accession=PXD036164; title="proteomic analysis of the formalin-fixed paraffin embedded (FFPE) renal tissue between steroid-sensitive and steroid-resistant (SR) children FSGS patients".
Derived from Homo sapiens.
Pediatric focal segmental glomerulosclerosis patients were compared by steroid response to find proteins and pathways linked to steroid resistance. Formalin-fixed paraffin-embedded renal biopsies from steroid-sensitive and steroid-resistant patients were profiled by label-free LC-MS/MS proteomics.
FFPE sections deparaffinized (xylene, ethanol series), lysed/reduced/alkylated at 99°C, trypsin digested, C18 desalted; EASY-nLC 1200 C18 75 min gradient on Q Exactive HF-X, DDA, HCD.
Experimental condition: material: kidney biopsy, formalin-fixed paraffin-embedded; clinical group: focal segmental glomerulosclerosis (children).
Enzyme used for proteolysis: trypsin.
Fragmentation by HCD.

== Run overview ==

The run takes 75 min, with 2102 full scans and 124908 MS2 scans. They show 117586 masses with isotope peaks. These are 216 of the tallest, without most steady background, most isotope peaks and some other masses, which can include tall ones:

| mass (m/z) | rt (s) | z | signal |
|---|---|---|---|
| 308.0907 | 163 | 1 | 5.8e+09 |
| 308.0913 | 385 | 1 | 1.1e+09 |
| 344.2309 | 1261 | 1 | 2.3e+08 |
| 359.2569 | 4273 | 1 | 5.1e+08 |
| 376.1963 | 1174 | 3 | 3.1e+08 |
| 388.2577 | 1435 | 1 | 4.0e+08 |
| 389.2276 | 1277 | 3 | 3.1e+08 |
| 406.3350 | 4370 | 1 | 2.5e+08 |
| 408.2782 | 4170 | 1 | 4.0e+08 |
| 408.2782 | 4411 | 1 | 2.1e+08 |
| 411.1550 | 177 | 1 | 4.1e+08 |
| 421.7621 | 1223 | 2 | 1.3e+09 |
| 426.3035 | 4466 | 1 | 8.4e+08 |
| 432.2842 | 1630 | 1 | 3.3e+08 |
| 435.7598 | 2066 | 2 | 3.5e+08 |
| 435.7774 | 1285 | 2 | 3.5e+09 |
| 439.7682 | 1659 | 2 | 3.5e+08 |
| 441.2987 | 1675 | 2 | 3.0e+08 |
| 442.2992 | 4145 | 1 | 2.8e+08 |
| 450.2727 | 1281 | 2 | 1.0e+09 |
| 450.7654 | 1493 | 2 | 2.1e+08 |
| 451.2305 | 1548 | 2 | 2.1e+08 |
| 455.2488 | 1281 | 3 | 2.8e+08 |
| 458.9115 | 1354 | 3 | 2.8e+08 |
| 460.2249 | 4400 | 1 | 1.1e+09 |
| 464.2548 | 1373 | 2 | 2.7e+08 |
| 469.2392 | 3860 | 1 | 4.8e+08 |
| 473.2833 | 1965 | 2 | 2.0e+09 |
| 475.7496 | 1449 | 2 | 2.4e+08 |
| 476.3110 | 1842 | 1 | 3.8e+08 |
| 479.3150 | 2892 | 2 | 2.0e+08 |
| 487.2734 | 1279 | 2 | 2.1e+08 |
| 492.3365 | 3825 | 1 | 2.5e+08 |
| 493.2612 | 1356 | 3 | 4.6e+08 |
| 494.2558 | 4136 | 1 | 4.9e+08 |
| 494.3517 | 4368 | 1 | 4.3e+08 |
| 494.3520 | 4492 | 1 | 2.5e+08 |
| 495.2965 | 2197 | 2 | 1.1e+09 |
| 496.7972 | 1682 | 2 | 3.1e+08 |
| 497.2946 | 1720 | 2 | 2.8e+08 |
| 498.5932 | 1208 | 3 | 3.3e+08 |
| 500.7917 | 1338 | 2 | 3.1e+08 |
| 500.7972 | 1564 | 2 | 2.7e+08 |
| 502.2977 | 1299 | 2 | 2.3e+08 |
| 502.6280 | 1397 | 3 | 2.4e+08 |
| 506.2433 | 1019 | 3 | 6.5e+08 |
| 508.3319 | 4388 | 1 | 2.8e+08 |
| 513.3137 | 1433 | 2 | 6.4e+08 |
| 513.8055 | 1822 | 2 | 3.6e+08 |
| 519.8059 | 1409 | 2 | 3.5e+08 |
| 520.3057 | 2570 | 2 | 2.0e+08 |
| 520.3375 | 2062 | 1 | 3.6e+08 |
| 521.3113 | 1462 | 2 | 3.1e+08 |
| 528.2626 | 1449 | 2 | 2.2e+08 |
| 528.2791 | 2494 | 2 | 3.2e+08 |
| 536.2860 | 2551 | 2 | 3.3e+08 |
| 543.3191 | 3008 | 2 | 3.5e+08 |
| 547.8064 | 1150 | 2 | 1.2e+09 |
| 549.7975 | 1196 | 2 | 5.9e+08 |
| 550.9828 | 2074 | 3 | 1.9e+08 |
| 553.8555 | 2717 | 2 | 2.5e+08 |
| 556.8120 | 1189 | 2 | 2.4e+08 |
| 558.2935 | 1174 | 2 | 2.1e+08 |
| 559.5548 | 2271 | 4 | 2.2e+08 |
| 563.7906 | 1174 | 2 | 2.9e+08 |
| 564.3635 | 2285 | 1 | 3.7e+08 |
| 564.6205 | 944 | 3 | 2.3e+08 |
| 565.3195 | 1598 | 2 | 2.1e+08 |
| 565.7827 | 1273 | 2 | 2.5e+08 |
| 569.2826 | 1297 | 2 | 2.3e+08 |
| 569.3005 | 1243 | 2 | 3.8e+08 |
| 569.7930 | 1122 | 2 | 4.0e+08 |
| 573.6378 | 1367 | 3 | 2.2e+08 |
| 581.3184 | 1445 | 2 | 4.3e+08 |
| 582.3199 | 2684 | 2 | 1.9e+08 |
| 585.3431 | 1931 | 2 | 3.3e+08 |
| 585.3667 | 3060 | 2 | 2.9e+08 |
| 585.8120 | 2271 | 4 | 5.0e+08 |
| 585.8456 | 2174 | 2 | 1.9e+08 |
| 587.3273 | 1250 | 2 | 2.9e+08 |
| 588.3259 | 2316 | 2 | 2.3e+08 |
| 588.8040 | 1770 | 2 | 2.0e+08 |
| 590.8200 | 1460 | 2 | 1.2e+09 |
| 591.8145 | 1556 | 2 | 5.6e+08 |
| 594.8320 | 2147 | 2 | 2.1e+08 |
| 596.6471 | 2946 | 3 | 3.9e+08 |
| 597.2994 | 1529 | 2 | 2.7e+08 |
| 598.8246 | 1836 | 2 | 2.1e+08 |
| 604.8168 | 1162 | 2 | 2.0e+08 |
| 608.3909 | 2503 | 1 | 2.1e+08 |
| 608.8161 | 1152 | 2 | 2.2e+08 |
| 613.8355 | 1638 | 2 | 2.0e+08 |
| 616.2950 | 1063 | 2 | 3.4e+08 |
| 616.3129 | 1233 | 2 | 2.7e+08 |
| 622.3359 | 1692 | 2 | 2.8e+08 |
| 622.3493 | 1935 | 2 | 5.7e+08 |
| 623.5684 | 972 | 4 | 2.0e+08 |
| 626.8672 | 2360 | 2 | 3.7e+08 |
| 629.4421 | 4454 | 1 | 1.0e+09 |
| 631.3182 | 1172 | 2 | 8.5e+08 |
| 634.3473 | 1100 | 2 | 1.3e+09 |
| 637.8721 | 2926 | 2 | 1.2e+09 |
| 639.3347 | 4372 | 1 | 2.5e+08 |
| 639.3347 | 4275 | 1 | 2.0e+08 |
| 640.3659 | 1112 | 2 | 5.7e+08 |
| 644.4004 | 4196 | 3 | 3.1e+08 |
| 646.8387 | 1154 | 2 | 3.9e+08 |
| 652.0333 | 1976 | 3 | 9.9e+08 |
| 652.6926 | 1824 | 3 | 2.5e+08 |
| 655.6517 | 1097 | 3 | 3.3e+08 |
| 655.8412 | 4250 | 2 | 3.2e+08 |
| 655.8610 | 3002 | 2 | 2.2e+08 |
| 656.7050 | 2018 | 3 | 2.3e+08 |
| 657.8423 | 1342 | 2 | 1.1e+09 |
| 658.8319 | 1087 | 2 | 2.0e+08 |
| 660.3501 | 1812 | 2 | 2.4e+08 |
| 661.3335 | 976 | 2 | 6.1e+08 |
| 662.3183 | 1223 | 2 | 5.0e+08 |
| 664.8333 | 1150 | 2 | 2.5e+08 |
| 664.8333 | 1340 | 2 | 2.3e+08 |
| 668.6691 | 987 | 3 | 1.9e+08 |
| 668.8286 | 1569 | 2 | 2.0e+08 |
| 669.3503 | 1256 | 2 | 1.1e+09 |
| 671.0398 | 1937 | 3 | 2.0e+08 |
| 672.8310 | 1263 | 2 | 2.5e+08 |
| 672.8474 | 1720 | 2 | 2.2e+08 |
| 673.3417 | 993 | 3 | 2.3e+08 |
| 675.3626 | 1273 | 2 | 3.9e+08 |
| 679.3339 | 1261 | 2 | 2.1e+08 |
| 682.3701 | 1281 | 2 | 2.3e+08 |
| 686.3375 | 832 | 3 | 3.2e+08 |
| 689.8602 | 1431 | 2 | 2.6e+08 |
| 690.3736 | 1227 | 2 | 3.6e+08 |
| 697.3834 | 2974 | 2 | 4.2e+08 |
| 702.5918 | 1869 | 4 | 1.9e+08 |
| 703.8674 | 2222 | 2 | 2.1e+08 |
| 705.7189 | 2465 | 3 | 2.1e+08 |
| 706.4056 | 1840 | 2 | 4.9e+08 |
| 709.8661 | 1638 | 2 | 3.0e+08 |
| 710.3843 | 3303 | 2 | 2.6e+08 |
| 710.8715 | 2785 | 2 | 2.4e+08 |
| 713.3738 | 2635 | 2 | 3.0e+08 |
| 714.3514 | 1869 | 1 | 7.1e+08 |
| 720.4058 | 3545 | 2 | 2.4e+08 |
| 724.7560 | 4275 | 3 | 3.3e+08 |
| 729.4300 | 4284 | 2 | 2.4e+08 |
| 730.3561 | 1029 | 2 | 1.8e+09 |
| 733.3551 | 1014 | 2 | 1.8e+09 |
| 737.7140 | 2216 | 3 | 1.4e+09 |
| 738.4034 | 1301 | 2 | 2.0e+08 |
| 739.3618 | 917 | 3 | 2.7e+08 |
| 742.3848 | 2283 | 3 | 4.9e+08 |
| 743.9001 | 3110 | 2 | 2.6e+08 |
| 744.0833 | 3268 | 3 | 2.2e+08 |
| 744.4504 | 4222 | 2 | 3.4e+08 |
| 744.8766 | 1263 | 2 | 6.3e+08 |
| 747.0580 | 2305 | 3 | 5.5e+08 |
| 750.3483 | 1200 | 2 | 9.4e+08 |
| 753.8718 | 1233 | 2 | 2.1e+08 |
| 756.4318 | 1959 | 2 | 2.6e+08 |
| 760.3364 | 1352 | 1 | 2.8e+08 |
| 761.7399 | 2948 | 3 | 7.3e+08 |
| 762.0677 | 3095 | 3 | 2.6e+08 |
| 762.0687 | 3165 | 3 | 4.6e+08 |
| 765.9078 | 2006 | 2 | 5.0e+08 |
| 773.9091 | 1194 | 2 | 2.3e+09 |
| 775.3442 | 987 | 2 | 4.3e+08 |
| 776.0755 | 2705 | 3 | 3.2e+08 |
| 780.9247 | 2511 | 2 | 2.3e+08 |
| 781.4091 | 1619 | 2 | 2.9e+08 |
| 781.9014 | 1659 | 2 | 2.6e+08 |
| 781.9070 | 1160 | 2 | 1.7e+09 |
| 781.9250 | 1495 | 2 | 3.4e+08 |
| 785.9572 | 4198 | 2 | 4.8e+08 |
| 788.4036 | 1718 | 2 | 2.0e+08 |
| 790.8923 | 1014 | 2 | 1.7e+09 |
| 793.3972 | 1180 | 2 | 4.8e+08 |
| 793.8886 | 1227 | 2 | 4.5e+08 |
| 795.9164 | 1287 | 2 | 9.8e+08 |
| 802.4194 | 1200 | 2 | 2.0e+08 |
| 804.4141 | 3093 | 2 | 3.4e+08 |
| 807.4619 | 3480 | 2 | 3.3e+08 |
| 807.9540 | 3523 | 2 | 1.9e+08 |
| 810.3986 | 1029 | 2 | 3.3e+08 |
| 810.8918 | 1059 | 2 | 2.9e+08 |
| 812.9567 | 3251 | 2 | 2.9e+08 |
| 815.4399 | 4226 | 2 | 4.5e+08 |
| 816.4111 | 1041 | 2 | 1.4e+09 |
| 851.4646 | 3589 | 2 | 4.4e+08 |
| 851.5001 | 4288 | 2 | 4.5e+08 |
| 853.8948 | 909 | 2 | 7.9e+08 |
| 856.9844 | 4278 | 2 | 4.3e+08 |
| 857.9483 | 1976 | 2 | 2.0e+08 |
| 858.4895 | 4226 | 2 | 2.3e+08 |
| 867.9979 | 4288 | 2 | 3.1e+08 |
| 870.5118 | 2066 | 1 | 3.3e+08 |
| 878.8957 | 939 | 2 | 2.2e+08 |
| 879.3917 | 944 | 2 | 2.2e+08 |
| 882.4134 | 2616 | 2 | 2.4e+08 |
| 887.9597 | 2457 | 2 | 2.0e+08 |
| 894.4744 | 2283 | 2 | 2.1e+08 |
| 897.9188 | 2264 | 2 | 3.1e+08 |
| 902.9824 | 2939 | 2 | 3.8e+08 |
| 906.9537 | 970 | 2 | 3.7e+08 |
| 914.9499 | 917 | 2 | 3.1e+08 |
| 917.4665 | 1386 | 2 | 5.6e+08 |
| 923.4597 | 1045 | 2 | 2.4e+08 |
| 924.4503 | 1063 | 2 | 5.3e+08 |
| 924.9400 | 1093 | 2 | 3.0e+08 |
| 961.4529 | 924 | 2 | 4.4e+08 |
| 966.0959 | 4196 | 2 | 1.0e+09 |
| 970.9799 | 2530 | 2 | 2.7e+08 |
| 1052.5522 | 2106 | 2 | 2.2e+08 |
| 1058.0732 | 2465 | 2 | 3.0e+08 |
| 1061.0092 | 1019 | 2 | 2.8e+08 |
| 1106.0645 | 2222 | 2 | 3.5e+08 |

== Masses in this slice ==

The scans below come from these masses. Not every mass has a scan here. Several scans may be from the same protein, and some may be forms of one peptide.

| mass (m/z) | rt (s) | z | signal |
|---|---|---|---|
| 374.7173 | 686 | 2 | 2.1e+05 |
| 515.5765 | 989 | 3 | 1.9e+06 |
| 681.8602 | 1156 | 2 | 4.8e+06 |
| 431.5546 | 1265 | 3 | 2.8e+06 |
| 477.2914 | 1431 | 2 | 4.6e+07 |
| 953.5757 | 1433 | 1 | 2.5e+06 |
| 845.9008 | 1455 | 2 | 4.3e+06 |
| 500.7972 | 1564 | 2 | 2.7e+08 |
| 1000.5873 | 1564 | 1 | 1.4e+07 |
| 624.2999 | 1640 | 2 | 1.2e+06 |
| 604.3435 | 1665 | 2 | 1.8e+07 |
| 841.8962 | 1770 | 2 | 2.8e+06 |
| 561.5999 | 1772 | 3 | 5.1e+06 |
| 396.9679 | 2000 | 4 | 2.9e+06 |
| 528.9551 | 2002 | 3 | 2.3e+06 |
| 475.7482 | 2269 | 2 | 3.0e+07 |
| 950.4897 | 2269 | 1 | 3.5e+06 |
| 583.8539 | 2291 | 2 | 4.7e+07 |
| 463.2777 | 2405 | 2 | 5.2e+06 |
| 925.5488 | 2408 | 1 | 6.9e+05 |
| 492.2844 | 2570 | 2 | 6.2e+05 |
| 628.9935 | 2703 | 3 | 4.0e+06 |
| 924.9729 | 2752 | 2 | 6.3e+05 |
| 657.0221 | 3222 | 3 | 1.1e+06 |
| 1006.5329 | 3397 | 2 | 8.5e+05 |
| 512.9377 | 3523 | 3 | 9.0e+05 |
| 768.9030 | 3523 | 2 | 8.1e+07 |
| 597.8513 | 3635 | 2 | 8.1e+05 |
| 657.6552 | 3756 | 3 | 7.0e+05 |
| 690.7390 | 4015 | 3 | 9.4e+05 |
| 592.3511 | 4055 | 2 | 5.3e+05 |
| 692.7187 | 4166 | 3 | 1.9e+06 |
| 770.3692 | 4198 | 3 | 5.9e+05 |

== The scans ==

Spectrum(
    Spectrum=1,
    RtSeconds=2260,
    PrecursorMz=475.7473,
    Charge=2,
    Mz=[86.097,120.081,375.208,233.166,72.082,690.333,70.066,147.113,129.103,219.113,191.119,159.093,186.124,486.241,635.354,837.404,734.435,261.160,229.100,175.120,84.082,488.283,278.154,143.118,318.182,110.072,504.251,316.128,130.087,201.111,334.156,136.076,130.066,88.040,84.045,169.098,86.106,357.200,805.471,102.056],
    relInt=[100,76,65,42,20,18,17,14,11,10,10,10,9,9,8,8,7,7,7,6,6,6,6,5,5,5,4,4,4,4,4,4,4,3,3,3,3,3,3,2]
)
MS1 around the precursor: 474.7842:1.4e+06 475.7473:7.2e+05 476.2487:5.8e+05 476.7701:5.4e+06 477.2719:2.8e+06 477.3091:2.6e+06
Explained peaks: 70.066 [P immonium]; 84.045 [E-H2O immonium]; 84.082 [K-NH3 immonium]; 86.097 [L/I immonium]; 102.056 [E immonium]; 120.081 [F immonium]; 129.103 [y1-H2O]; 130.087 [y1-NH3]; 147.113 [y1]; 159.093 [W immonium]; 229.100 [internal-PM]; 233.166 [a2]; 261.160 [b2]; 278.154 [y2]; 316.128 [internal-WE]; 334.156 [internal-FW]; 357.200 [y3-H2O]; 375.208 [y3]; 486.241 [y4-H2O]; 504.251 [y4]; 690.333 [y5]; 837.404 [y6]
Call: LFWEPMK (99%)
Source protein: Glutathione peroxidase 3 (GPX3, P22352) (or a close relative)

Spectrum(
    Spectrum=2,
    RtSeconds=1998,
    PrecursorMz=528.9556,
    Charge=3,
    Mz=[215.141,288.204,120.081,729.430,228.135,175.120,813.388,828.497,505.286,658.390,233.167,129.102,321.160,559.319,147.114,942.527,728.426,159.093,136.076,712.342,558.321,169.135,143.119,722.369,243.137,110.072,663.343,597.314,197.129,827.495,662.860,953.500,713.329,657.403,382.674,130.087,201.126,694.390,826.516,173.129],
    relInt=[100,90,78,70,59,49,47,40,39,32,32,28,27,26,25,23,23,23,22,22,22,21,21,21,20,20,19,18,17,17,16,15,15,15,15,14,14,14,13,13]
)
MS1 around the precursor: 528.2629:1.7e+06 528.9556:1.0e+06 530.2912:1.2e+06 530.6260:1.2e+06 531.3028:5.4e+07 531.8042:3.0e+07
Explained peaks: -
Call: unidentified

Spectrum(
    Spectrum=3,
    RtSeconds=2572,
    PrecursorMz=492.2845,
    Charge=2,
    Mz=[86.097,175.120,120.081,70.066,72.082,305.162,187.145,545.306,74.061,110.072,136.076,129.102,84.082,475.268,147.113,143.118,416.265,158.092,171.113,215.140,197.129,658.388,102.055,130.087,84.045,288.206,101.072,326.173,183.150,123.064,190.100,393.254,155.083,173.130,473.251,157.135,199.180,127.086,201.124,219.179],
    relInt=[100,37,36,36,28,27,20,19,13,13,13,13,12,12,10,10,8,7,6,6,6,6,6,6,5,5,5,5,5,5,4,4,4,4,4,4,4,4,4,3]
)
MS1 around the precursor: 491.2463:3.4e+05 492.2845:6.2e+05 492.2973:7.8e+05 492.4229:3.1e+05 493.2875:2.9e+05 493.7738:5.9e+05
Explained peaks: 74.061 [T immonium]; 84.045 [a1]; 86.097 [L/I immonium]; 101.072 [Q immonium]; 102.055 [E immonium]; 158.092 [y1-NH3]; 175.120 [y1]; 197.129 [a2]; 288.206 [y2]; 326.173 [b3]; 416.265 [y3]; 545.306 [y4]; 658.388 [y5]
Call: (pyro)-QLTLEQLR (80%); PDLLQELR (15%)
Another sequence also explains some of the peaks.
Source protein: Coiled-coil domain-containing protein 6 (CCDC6, Q16204), if the peptide is right

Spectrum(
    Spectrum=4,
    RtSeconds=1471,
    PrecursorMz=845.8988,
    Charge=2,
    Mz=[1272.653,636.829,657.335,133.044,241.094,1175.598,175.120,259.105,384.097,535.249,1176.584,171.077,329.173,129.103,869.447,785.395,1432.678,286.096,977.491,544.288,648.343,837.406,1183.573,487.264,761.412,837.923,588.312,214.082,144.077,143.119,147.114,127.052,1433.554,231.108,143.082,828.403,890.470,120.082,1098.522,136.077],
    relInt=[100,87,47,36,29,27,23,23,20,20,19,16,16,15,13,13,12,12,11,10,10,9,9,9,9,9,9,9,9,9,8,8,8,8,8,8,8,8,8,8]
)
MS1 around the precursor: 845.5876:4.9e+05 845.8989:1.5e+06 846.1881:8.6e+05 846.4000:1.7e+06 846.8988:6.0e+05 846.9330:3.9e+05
Explained peaks: 133.044 [C(cam) immonium]; 144.077 [a1]; 175.120 [y1]; 231.108 [a2]; 241.094 [b2-H2O]; 259.105 [b2]; 535.249 [y5]; 636.829 [y12++]; 648.343 [y6]; 761.412 [y7]; 890.470 [y8]; 977.491 [y9]; 1175.598 [y11]; 1272.653 [y12]; 1432.678 [y13]
Call: (cam)-NSC(cam)PPTSELLGTSDR (65%)
Source protein: Glutathione peroxidase 3 (GPX3, P22352), if the peptide is right

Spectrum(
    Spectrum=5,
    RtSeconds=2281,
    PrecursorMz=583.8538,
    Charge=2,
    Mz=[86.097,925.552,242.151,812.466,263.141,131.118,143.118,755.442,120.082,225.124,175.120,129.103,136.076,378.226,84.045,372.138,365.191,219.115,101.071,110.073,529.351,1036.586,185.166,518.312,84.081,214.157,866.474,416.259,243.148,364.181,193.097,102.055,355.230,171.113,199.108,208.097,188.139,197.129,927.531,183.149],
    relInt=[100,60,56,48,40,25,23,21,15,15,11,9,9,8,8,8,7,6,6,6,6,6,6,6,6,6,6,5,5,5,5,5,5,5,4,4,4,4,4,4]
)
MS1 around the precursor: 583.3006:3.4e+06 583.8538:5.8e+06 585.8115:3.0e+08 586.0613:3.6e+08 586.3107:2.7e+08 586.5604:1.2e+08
Explained peaks: 84.045 [E-H2O immonium]; 86.097 [L/I immonium]; 101.071 [Q immonium]; 102.055 [E immonium]; 143.118 [internal-LG-CO]; 171.113 [internal-LG]; 175.120 [y1]; 214.157 [a2]; 225.124 [b2-NH3]; 242.151 [b2]; 378.226 [y6++]; 416.259 [y3]; 529.351 [y4]; 755.442 [y6]; 812.466 [y7]; 925.552 [y8]; 1036.586 [y9-NH3]
Call: LQLGPEILQR (99%)
Source protein: Alpha-methylacyl-CoA racemase (AMACR, Q9UHK6)

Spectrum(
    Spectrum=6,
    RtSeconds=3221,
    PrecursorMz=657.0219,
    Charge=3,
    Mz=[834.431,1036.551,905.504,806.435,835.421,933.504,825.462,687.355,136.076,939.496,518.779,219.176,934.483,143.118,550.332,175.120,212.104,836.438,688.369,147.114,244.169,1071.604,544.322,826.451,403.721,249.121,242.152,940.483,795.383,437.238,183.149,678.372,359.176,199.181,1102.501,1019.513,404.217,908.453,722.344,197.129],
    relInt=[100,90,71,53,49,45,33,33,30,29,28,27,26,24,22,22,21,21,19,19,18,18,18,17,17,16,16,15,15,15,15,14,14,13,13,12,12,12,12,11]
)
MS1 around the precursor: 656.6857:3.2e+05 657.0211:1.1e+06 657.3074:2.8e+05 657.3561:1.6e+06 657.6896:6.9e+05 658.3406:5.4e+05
Explained peaks: 136.076 [Y immonium]; 147.114 [y1]; 197.129 [internal-VP]; 212.104 [internal-PN]; 242.152 [internal-QL]; 359.176 [internal-PNF]; 404.217 [y6-H2O++]; 437.238 [y3]; 518.779 [y8++]; 550.332 [y4]; 678.372 [y5]; 687.355 [b7]; 806.435 [a8]; 825.462 [y6]; 834.431 [b8]; 905.504 [a9]; 933.504 [b9]; 939.496 [y7]; 1019.513 [y8-NH3]; 1036.551 [y8]
Call: YVRPGGGFVPNFQLFE(me)K (80%); YVRPGGGFVPNFQLFEK(me) (10%)
The peaks do not settle the modification site.
Source protein: Glutathione peroxidase 3 (GPX3, P22352)

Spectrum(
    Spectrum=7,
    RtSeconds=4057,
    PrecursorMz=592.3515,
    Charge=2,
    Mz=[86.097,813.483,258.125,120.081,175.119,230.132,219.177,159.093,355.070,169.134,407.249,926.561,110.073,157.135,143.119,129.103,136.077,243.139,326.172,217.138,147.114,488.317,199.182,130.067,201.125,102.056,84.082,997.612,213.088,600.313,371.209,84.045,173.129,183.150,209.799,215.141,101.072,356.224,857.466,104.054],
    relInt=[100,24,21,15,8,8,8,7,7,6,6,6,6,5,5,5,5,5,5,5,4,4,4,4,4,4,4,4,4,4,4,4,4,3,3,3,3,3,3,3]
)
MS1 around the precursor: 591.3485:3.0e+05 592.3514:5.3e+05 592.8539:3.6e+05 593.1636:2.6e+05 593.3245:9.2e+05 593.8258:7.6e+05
Explained peaks: 86.097 [L/I immonium]; 159.093 [W immonium]; 173.129 [internal-LS-CO]; 175.119 [y1]; 201.125 [internal-LS]; 230.132 [a2]; 258.125 [b2]; 326.172 [internal-PLD]; 371.209 [b3]; 407.249 [y7++]; 488.317 [y4]; 813.483 [y7]; 926.561 [y8]; 997.612 [y9]
Call: WALPLDLSIR (99%)
Source protein: Proton-coupled amino acid transporter 2 (SLC36A2, Q495M3)

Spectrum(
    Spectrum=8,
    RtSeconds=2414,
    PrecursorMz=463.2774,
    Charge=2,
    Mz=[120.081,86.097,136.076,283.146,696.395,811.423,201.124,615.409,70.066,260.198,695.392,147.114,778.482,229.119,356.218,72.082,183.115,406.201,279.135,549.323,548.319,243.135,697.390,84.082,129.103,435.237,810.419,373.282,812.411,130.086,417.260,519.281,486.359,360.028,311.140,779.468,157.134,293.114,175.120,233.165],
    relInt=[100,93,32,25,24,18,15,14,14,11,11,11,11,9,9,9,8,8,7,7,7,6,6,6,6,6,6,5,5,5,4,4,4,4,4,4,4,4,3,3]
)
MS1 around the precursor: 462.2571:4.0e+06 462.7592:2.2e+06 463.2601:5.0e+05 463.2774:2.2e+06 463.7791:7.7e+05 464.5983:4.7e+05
Explained peaks: 84.082 [K-NH3 immonium]; 86.097 [L/I immonium]; 120.081 [F immonium]; 129.103 [y1-H2O]; 130.086 [y1-NH3]; 136.076 [Y immonium]; 147.114 [y1]; 243.135 [internal-EL]; 260.198 [y2]; 283.146 [a2]; 293.114 [internal-YE]; 311.140 [b2]; 356.218 [internal-ELL]; 373.282 [y3]; 406.201 [internal-YEL]; 486.359 [y4]; 519.281 [internal-YELL]; 615.409 [y5]; 778.482 [y6]
Call: FYELLIK (99%)
Source protein: Alpha-methylacyl-CoA racemase (AMACR, Q9UHK6)

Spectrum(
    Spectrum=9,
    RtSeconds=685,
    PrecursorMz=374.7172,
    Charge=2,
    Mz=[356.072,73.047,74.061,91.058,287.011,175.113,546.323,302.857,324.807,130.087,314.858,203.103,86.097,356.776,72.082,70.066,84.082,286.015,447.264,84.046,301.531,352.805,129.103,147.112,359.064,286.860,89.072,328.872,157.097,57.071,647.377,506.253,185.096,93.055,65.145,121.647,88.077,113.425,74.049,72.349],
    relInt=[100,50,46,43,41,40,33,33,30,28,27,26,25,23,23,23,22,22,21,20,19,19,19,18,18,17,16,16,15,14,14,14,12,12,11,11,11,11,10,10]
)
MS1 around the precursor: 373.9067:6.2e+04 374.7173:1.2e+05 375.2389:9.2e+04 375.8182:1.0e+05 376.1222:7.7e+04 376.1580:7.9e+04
Explained peaks: 72.082 [V immonium]; 74.061 [a1]; 84.082 [K-NH3 immonium]; 129.103 [y1-H2O]; 130.087 [y1-NH3]; 147.112 [y1]; 185.096 [b2-H2O]; 203.103 [b2]; 447.264 [y4]; 546.323 [y5]; 647.377 [y6]
Call: TTVSNVK (95%)
Source protein: Glutathione peroxidase 3 (GPX3, P22352)

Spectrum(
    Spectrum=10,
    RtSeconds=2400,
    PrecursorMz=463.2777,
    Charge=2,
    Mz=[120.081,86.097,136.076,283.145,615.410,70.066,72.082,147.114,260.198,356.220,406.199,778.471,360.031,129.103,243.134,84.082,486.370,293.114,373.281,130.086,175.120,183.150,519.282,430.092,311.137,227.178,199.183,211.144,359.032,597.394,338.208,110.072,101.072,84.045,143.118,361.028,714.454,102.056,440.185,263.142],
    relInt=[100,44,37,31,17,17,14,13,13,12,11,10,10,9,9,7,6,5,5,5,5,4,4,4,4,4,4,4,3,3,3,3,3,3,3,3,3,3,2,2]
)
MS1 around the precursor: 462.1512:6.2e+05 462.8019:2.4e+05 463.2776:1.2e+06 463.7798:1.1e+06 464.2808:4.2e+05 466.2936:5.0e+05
Same precursor as scan 8 and at about the same time. Recurring here: that scan's b2, y1, y2, y3, y4, y5 and y6.
Explained peaks: 84.045 [E-H2O immonium]; 84.082 [K-NH3 immonium]; 86.097 [L/I immonium]; 102.056 [E immonium]; 120.081 [F immonium]; 129.103 [y1-H2O]; 130.086 [y1-NH3]; 136.076 [Y immonium]; 147.114 [y1]; 199.183 [internal-LL-CO]; 227.178 [internal-LL]; 243.134 [internal-EL]; 260.198 [y2]; 283.145 [a2]; 293.114 [internal-YE]; 311.137 [b2]; 338.208 [internal-ELL-H2O]; 356.220 [internal-ELL]; 373.281 [y3]; 406.199 [internal-YEL]; 440.185 [b3]; 486.370 [y4]; 519.282 [internal-YELL]; 597.394 [y5-H2O]; 615.410 [y5]; 778.471 [y6]
Call: FYELLIK (99%)
Source protein: Alpha-methylacyl-CoA racemase (AMACR, Q9UHK6)

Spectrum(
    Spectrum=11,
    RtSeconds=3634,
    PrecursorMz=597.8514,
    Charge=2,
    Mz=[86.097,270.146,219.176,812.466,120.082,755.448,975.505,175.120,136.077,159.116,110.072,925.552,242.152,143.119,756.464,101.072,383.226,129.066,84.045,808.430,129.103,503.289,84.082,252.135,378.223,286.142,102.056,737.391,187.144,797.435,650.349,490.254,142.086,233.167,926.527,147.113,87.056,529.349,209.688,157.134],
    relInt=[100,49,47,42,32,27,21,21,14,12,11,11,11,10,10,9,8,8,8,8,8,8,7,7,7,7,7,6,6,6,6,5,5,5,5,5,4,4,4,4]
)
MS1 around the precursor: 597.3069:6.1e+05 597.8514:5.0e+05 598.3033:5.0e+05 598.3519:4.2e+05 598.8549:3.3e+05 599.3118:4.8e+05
Relative to scan 5, the neutral mass is about 28.00 Da heavier. Recurring here: that scan's y1, y4, y6, y6++, y7 and y8. Shifted by that mass: that scan's b2 to 270.146.
Explained peaks: 84.045 [E-H2O immonium]; 86.097 [L/I immonium]; 101.072 [Q immonium]; 102.056 [E immonium]; 142.086 [b1]; 175.120 [y1]; 242.152 [a2]; 252.135 [b2-H2O]; 270.146 [b2]; 378.223 [y6++]; 383.226 [b3]; 529.349 [y4]; 755.448 [y6]; 812.466 [y7]; 925.552 [y8]
Call: (fo)-LQLGPEILQR (85%)
Source protein: Alpha-methylacyl-CoA racemase (AMACR, Q9UHK6)

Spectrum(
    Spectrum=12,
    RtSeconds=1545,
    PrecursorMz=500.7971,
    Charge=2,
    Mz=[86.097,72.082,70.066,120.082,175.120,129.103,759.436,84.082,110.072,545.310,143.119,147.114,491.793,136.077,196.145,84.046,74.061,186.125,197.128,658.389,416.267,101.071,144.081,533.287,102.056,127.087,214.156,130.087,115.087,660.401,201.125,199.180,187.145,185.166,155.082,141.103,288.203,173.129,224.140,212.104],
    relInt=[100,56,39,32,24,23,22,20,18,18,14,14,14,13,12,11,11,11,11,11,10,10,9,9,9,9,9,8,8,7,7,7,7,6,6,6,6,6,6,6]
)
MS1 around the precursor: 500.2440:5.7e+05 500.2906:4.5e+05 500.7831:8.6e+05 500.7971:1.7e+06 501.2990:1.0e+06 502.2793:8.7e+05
Explained peaks: 74.061 [T immonium]; 84.046 [E-H2O immonium]; 86.097 [L/I immonium]; 101.071 [a1]; 102.056 [E immonium]; 175.120 [y1]; 214.156 [a2]; 224.140 [b2-H2O]; 288.203 [y2]; 416.267 [y3]; 491.793 [parent-H2O++]; 545.310 [y4]; 658.389 [y5]; 759.436 [y6]
Call: QLTLEQLR (99%)
Source protein: Coiled-coil domain-containing protein 6 (CCDC6, Q16204)

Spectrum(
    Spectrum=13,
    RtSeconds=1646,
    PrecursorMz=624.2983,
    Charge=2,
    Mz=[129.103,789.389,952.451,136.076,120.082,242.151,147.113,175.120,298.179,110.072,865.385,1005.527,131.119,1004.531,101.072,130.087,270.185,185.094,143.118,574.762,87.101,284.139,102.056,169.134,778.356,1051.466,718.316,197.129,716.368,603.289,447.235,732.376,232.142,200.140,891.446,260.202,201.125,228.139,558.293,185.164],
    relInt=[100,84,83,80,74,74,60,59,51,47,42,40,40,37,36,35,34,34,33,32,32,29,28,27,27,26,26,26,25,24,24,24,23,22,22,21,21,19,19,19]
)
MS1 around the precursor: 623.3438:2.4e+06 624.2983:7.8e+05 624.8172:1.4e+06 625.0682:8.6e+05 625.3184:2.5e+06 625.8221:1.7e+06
Explained peaks: 101.072 [Q immonium]; 120.082 [F immonium]; 169.134 [a2]; 175.120 [y1]; 197.129 [b2]; 232.142 [y2]; 574.762 [y9++]; 603.289 [y5]; 718.316 [y6]; 865.385 [y7]; 1051.466 [y8]
Call: VPWFDQQN(deam)GR (95%)
Source protein: Histone H1.10 (H1-10, Q92522)

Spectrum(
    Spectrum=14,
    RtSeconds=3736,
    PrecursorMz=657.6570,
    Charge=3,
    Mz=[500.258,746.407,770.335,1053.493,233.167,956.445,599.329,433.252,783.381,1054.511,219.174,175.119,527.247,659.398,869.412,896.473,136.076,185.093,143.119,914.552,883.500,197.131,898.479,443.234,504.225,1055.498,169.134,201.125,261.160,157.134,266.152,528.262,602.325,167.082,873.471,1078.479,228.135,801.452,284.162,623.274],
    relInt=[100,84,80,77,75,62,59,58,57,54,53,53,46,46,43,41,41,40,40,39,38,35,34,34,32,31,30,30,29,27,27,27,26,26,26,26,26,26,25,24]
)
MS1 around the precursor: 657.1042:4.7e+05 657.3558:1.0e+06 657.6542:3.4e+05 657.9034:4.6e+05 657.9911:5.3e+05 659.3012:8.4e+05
Explained peaks: 175.119 [y1]; 443.234 [y4]; 500.258 [y5]; 599.329 [y6]; 746.407 [y7]; 1078.479 [b9]
Call: LLDM(ox)ELEM(ox)AFFVGPGNR (90%)
Source protein: Fumarylacetoacetase (FAH, P16930)

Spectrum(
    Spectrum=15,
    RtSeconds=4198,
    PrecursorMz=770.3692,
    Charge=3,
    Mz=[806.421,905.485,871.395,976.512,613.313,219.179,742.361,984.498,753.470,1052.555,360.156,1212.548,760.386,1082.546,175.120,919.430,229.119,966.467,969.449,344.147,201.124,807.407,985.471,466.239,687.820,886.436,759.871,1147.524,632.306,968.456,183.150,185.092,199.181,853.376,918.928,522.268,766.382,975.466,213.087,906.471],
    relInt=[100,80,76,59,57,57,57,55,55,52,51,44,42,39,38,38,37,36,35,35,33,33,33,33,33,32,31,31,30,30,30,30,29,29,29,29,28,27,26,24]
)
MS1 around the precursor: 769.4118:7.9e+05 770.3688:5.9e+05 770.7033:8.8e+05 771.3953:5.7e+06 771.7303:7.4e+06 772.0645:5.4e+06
Explained peaks: 175.120 [y1]; 185.092 [a2]; 213.087 [b2]; 360.156 [b3]; 466.239 [y4]; 613.313 [y5]; 742.361 [y6]; 853.376 [b7]; 871.395 [y7]; 918.928 [y15++]; 919.430 [y15++ M+1]; 966.467 [y8-H2O]; 975.466 [y16++]
Call: DPFIGEH(cam)TEEILEEFGFSR (55%); DPFIGE(cam)HTEEILEEFGFSR (5%); DPFIGEHTE(cam)EILEEFGFSR (5%)
The peaks do not settle the modification site.
Source protein: Alpha-methylacyl-CoA racemase (AMACR, Q9UHK6), if the peptide is right

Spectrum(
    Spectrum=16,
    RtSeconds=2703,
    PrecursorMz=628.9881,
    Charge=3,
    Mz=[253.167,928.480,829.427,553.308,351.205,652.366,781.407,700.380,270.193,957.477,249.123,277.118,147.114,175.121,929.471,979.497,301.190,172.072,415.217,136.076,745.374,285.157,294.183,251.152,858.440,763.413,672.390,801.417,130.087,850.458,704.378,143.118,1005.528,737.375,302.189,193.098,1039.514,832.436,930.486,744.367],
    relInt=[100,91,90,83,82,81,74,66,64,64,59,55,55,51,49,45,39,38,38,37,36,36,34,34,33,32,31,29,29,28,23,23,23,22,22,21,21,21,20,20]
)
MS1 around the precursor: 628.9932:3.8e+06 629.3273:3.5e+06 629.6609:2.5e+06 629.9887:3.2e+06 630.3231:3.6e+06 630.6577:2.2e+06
Explained peaks: 130.087 [y1-NH3]; 147.114 [y1]; 175.121 [b3-H2O++]; 249.123 [internal-EF-CO]; 253.167 [b2-NH3]; 270.193 [b2]; 277.118 [internal-EF]; 294.183 [y2]; 351.205 [y3]; 415.217 [b7++]; 553.308 [b5]; 652.366 [y6]; 700.380 [b6]; 763.413 [y7-H2O]; 781.407 [y7]; 829.427 [b7]; 928.480 [y8]; 957.477 [b8]; 1039.514 [y9-NH3]
Call: IRPGEFEQFESTIGFK (90%)
Source protein: Band 4.1-like protein 3 (EPB41L3, Q9Y2J2)

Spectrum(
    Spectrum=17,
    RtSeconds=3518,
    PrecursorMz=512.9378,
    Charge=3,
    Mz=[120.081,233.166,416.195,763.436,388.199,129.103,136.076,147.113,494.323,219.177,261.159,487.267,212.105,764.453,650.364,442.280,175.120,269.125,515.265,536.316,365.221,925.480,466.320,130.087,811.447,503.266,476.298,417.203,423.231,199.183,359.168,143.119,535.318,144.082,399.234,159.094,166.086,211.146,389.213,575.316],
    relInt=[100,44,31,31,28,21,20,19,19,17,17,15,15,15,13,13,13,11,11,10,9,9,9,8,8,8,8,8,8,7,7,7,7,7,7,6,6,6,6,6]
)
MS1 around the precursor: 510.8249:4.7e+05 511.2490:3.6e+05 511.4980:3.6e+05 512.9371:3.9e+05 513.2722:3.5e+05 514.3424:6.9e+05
Explained peaks: 120.081 [F immonium]; 129.103 [y1-H2O]; 130.087 [y1-NH3]; 147.113 [y1]; 212.105 [b3]; 269.125 [b4]; 388.199 [a5]; 416.195 [b5]; 423.231 [y3]; 487.267 [a6]; 503.266 [y8-NH3++]; 515.265 [b6]; 536.316 [y4]; 811.447 [y6]; 925.480 [y7]
Call: PGGGFVPNFQLFEK (99%)
Source protein: Glutathione peroxidase 3 (GPX3, P22352)

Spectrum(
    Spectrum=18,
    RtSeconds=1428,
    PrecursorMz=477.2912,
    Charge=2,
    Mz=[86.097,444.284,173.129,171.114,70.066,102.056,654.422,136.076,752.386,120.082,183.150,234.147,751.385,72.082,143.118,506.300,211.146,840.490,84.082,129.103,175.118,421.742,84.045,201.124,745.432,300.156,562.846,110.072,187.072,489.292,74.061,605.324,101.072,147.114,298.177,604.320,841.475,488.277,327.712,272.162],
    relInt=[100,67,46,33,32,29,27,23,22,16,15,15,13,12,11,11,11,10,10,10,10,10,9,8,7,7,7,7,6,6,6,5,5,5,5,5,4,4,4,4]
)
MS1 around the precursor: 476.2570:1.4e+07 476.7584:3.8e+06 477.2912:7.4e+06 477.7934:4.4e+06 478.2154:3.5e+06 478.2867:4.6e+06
Explained peaks: 70.066 [P immonium]; 84.045 [E-H2O immonium]; 84.082 [K-NH3 immonium]; 86.097 [L/I immonium]; 102.056 [E immonium]; 129.103 [y1-H2O]; 143.118 [a2]; 147.114 [y1]; 171.114 [b2]; 173.129 [internal-IS-CO]; 183.150 [internal-PI-CO]; 187.072 [internal-GE]; 201.124 [internal-IS]; 211.146 [internal-PI]; 234.147 [y2]; 272.162 [a3]; 298.177 [internal-PIS]; 300.156 [b3]; 327.712 [y6++]; 444.284 [y4]; 654.422 [y6]; 840.490 [y8]
Call: LGEPIPISK (99%)
Source protein: Fumarylacetoacetase (FAH, P16930)

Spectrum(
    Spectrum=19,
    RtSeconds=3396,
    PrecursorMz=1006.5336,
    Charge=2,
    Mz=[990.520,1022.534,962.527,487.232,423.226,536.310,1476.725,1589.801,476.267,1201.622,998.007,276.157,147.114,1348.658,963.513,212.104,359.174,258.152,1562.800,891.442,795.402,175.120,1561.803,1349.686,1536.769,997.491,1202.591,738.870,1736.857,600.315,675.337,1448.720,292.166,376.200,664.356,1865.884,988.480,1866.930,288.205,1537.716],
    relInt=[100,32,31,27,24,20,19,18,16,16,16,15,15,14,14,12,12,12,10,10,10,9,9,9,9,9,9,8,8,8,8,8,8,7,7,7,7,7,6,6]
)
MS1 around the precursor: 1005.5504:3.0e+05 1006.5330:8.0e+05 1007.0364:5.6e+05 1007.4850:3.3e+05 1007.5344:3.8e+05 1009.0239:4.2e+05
Against scan 17, this peptide measures about 475.26 Da heavier. Shared peaks include scan 17's y1, y3 and y4. Moved by the same mass: that scan's b5 to 891.442 (b8 here), b6 to 990.520 (b9 here).
Explained peaks: 147.114 [y1]; 212.104 [internal-PN]; 276.157 [y2]; 292.166 [a2]; 423.226 [y3]; 476.267 [b3]; 536.310 [y4]; 600.315 [internal-PNFQL]; 664.356 [y5]; 738.870 [b13++]; 795.402 [b14++]; 891.442 [b8]; 990.520 [b9]; 998.007 [parent-NH3++]; 1022.534 [y8]; 1201.622 [b11]; 1348.658 [b12]; 1476.725 [b13]; 1536.769 [y14]; 1589.801 [b14]; 1736.857 [b15]
Call: (cam)-YVRPGGGFVPNFQLFEK (60%)
Source protein: Glutathione peroxidase 3 (GPX3, P22352), if the peptide is right

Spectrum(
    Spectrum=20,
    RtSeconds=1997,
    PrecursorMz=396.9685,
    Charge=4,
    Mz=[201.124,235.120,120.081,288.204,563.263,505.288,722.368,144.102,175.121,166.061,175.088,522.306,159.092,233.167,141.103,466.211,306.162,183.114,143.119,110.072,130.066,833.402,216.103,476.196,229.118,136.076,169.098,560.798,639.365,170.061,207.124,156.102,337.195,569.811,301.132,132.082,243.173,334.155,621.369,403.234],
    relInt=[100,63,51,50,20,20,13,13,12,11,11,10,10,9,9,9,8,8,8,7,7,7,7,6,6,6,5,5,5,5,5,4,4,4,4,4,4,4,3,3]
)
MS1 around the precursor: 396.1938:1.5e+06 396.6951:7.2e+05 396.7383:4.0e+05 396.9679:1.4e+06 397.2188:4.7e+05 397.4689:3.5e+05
Explained peaks: 110.072 [H immonium]; 120.081 [F immonium]; 159.092 [W immonium]; 175.121 [y1]; 233.167 [a2]; 288.204 [y2]; 337.195 [y8+++]; 403.234 [y3]; 505.288 [y8++]; 569.811 [y9++]; 639.365 [y5]; 722.368 [internal-PMK(me)VHD]
Call: LFWEPMK(me)VHDIR (85%)
Source protein: Glutathione peroxidase 3 (GPX3, P22352) (or a close relative)

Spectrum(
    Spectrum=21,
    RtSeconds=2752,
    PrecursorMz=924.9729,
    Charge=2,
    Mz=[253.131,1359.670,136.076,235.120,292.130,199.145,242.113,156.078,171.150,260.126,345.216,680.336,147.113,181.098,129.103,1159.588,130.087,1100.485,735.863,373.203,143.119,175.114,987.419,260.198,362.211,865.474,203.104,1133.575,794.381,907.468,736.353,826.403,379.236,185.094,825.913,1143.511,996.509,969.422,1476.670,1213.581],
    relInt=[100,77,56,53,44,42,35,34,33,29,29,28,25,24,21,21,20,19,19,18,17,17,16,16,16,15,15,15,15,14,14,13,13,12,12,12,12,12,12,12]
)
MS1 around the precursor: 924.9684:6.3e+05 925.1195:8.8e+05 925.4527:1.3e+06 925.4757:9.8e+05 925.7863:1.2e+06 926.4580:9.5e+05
Explained peaks: 129.103 [y1-H2O]; 130.087 [y1-NH3]; 136.076 [Y immonium]; 147.113 [y1]; 171.150 [a2]; 199.145 [b2]; 260.198 [y2]; 362.211 [b3]; 680.336 [y11++]; 735.863 [y12-NH3++]; 825.913 [y13++]; 865.474 [y7]; 996.509 [y8]; 1133.575 [y9]; 1359.670 [y11]; 1476.670 [b12]
Call: VVYQPEHMSFEELLK (99%)
Source protein: Mitochondrial peptide methionine sulfoxide reductase (MSRA, Q9UJ68)

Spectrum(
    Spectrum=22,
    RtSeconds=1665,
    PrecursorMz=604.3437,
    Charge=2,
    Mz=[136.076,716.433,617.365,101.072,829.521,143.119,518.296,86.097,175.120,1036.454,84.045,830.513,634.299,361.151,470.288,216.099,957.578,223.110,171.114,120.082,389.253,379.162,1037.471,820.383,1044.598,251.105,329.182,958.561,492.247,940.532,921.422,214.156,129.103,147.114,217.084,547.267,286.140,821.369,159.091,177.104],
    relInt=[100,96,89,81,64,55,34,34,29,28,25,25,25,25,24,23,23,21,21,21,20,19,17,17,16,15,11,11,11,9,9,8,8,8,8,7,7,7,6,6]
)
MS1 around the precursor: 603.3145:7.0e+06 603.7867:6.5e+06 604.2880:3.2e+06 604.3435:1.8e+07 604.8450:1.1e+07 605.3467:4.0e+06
Explained peaks: 84.045 [E-H2O immonium]; 86.097 [L/I immonium]; 101.072 [Q immonium]; 136.076 [Y immonium]; 175.120 [y1]; 216.099 [internal-SQ]; 223.110 [a2]; 251.105 [b2]; 329.182 [internal-SQL]; 361.151 [b3-H2O]; 379.162 [b3]; 389.253 [y3]; 470.288 [y8-H2O++]; 492.247 [b4]; 518.296 [y4]; 617.365 [y5]; 716.433 [y6]; 829.521 [y7]; 957.578 [y8]
Call: YSQLVVETIR (99%)
Source protein: Histone H1.10 (H1-10, Q92522)
Further peaks fit a co-eluting peptide: AVDTWSWGER, charge 2, m/z 603.79; its peaks: 171.114 [b2]; 286.140 [b3]; 547.267 [y4]; 634.299 [y5]; 820.383 [y6]; 921.422 [y7]; 1036.454 [y8]

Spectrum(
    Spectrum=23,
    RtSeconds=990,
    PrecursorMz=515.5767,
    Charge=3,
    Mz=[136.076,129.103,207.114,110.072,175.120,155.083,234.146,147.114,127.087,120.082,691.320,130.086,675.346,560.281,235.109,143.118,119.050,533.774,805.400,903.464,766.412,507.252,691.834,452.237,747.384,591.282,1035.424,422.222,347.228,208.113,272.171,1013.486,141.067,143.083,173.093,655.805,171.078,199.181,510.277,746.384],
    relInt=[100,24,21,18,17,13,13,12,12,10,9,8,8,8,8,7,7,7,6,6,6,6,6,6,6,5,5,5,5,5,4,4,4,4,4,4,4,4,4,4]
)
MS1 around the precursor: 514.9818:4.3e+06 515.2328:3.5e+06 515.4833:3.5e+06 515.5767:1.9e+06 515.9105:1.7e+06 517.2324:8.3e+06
Explained peaks: 110.072 [H immonium]; 129.103 [y1-H2O]; 130.086 [y1-NH3]; 136.076 [Y immonium]; 147.114 [y1]; 207.114 [a2]; 234.146 [y2]; 235.109 [b2]; 347.228 [y3]; 452.237 [y7++]; 533.774 [y8++]; 591.282 [y9++]; 655.805 [y10++]; 691.320 [y11++]; 766.412 [y6]; 903.464 [y7]; 1035.424 [b8]
Call: YAEDYHQQYLSK (99%)
Source protein: Mitochondrial peptide methionine sulfoxide reductase (MSRA, Q9UJ68)

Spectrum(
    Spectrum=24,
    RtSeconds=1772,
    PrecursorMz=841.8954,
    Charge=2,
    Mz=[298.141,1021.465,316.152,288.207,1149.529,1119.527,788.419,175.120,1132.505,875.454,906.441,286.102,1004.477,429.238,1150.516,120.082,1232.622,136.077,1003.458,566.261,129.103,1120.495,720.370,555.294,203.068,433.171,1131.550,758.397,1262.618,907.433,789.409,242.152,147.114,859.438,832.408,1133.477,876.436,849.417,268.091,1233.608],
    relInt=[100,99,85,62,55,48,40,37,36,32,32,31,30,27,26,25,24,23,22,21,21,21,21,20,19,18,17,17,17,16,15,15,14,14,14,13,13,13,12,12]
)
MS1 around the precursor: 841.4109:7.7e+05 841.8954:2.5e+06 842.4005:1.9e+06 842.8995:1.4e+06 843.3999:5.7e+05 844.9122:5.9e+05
Explained peaks: 120.082 [F immonium]; 129.103 [y1-H2O]; 147.114 [y1]; 203.068 [b2]; 242.152 [internal-AGL]; 286.102 [b3-H2O]; 433.171 [b4-H2O]; 788.419 [y8]; 875.454 [y9]; 1119.527 [y11]; 1232.622 [y12]
Call: DSTFLDESPSESAGLK (90%)
Source protein: Proton-coupled amino acid transporter 2 (SLC36A2, Q495M3)

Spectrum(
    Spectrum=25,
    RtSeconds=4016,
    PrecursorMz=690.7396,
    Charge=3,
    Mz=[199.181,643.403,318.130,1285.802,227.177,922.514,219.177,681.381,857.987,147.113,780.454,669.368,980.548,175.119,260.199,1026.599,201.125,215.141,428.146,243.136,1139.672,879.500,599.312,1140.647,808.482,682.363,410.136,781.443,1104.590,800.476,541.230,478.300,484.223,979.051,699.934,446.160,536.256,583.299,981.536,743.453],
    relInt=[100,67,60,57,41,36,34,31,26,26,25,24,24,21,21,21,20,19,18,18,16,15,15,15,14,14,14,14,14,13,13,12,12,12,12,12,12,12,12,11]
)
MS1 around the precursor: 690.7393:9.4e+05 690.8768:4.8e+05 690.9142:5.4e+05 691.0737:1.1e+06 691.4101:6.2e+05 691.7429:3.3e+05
Explained peaks: 147.113 [y1]; 199.181 [a2]; 201.125 [internal-SI]; 227.177 [b2]; 260.199 [y2]; 478.300 [y4]; 643.403 [y11++]; 699.934 [y12++]; 743.453 [y13++]; 800.476 [y14++]; 857.987 [y15++]; 922.514 [y16++]; 979.051 [y17++]; 1285.802 [y11]
Call: ILEDNSIPQVK(me)DIIFAIK (65%); ILEDNSIPQVKD(me)IIFAIK (20%)
The peaks do not settle the modification site.
Source protein: Pyruvate dehydrogenase E1 component subunit beta, mitochondrial (PDHB, P11177)

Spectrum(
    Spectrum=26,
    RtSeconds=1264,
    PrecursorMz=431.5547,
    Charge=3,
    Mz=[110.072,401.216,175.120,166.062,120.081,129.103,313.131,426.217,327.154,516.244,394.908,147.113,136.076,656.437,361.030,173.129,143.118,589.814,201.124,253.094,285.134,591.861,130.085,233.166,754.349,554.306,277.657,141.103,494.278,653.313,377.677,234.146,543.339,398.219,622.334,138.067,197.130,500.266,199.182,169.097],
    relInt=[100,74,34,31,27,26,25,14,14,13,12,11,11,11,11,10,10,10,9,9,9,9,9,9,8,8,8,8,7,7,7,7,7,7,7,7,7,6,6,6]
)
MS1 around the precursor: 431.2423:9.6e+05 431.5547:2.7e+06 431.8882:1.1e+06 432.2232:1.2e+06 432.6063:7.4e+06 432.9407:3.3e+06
Explained peaks: 110.072 [H immonium]; 120.081 [F immonium]; 138.067 [a1]; 166.062 [b1]; 175.120 [y1]; 253.094 [internal-HD]; 285.134 [a2]; 313.131 [b2]; 327.154 [y5++]; 377.677 [y6++]; 398.219 [a3]; 401.216 [y3]; 426.217 [b3]; 516.244 [y4]; 622.334 [b5-H2O]; 754.349 [y6]
Call: (fo)-HFILTHDPER (85%)
Source protein: D-amino-acid oxidase (DAO, P14920)

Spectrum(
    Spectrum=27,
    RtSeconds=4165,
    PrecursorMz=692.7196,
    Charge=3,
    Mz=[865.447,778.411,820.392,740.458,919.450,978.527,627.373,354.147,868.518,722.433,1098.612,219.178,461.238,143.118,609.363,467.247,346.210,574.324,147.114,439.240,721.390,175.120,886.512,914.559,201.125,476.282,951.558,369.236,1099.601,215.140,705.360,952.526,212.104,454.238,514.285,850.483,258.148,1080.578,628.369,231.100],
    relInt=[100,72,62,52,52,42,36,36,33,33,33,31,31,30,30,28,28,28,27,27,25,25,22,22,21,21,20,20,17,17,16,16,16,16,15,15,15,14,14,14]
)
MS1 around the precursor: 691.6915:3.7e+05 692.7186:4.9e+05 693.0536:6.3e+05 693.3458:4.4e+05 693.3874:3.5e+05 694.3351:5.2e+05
Explained peaks: 147.114 [y1]; 201.125 [internal-LS]; 215.140 [a2]; 231.100 [internal-TE]; 258.148 [y2-NH3]; 346.210 [y3]; 461.238 [y4]; 476.282 [b8-H2O++]; 514.285 [b4]; 574.324 [y5]; 609.363 [b5-H2O]; 627.373 [b5]; 721.390 [y6]; 740.458 [b6]; 778.411 [y7]; 865.447 [y8]; 868.518 [b7]; 951.558 [b8-H2O]; 978.527 [y9]; 1098.612 [b9]
Call: ELK(me)ELLQTELSGFLDAQK (50%); E(me)LKELLQTELSGFLDAQK (20%); ELKE(me)LLQTELSGFLDAQK (20%)
The peaks do not settle the modification site.
Source protein: Protein S100-A1 (S100A1, P23297)

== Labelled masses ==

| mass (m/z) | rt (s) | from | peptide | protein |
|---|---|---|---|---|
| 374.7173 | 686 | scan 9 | TTVSNVK | GPX3 |
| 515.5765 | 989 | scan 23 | YAEDYHQQYLSK | MSRA |
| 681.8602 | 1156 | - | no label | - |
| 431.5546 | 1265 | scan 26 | (fo)-HFILTHDPER | DAO |
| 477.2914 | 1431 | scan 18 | LGEPIPISK | FAH |
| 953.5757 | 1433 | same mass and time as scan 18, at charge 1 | LGEPIPISK | FAH |
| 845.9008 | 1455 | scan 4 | (cam)-NSC(cam)PPTSELLGTSDR (uncertain) | GPX3, if the peptide is right |
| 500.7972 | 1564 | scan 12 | QLTLEQLR | CCDC6 |
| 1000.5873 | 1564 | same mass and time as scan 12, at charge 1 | QLTLEQLR | CCDC6 |
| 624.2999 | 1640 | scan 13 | VPWFDQQN(deam)GR | H1-10 |
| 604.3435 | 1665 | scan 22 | YSQLVVETIR | H1-10 |
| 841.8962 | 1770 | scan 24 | DSTFLDESPSESAGLK | SLC36A2 |
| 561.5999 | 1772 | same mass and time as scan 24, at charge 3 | DSTFLDESPSESAGLK | SLC36A2 |
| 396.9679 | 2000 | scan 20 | LFWEPMK(me)VHDIR | GPX3 (or a close relative) |
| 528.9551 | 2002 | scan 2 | no label | - |
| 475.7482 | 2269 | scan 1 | LFWEPMK | GPX3 (or a close relative) |
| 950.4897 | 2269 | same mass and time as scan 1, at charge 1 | LFWEPMK | GPX3 (or a close relative) |
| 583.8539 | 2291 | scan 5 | LQLGPEILQR | AMACR |
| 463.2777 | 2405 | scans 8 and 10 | FYELLIK | AMACR |
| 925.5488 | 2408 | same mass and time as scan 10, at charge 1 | FYELLIK | AMACR |
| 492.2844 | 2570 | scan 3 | (pyro)-QLTLEQLR (uncertain) | CCDC6, if the peptide is right |
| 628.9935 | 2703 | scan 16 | IRPGEFEQFESTIGFK | EPB41L3 |
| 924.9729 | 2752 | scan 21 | VVYQPEHMSFEELLK | MSRA |
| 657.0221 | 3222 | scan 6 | YVRPGGGFVPNFQLFE(me)K (site uncertain) | GPX3 |
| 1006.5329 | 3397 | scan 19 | (cam)-YVRPGGGFVPNFQLFEK (uncertain) | GPX3, if the peptide is right |
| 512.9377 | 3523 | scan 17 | PGGGFVPNFQLFEK | GPX3 |
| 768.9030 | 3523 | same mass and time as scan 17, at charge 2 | PGGGFVPNFQLFEK | GPX3 |
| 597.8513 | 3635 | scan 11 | (fo)-LQLGPEILQR | AMACR |
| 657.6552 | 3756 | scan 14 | LLDM(ox)ELEM(ox)AFFVGPGNR | FAH |
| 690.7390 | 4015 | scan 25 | ILEDNSIPQVK(me)DIIFAIK (site uncertain) | PDHB |
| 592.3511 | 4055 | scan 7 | WALPLDLSIR | SLC36A2 |
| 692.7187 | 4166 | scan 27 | ELK(me)ELLQTELSGFLDAQK (site uncertain) | S100A1 |
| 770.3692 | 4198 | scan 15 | DPFIGEH(cam)TEEILEEFGFSR (uncertain) | AMACR, if the peptide is right |

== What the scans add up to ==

- Scans 1, 6, 9, 17 and 20: 5 peptides of Glutathione peroxidase 3 (GPX3, P22352). These scans cover residues 121-137, 169-180 and 202-208 of its 226 residues. 2 of the peptides could also come from a close relative. Scans 4 and 19 may belong here too.
- Scans 5, 8, 10 and 11: 2 peptides of Alpha-methylacyl-CoA racemase (AMACR, Q9UHK6). These scans cover residues 88-97 and 240-246 of its 382 residues. Scan 15 may belong here too.
- Scans 7 and 24: 2 peptides of Proton-coupled amino acid transporter 2 (SLC36A2, Q495M3). These scans cover residues 34-49 and 377-386 of its 483 residues.
- Scans 13 and 22: 2 peptides of Histone H1.10 (H1-10, Q92522). These scans cover residues 48-57 and 77-86 of its 213 residues.
- Scans 14 and 18: 2 peptides of Fumarylacetoacetase (FAH, P16930). These scans cover residues 195-220 of its 419 residues.
- Scans 21 and 23: 2 peptides of Mitochondrial peptide methionine sulfoxide reductase (MSRA, Q9UJ68). These scans cover residues 121-135 and 203-214 of its 235 residues.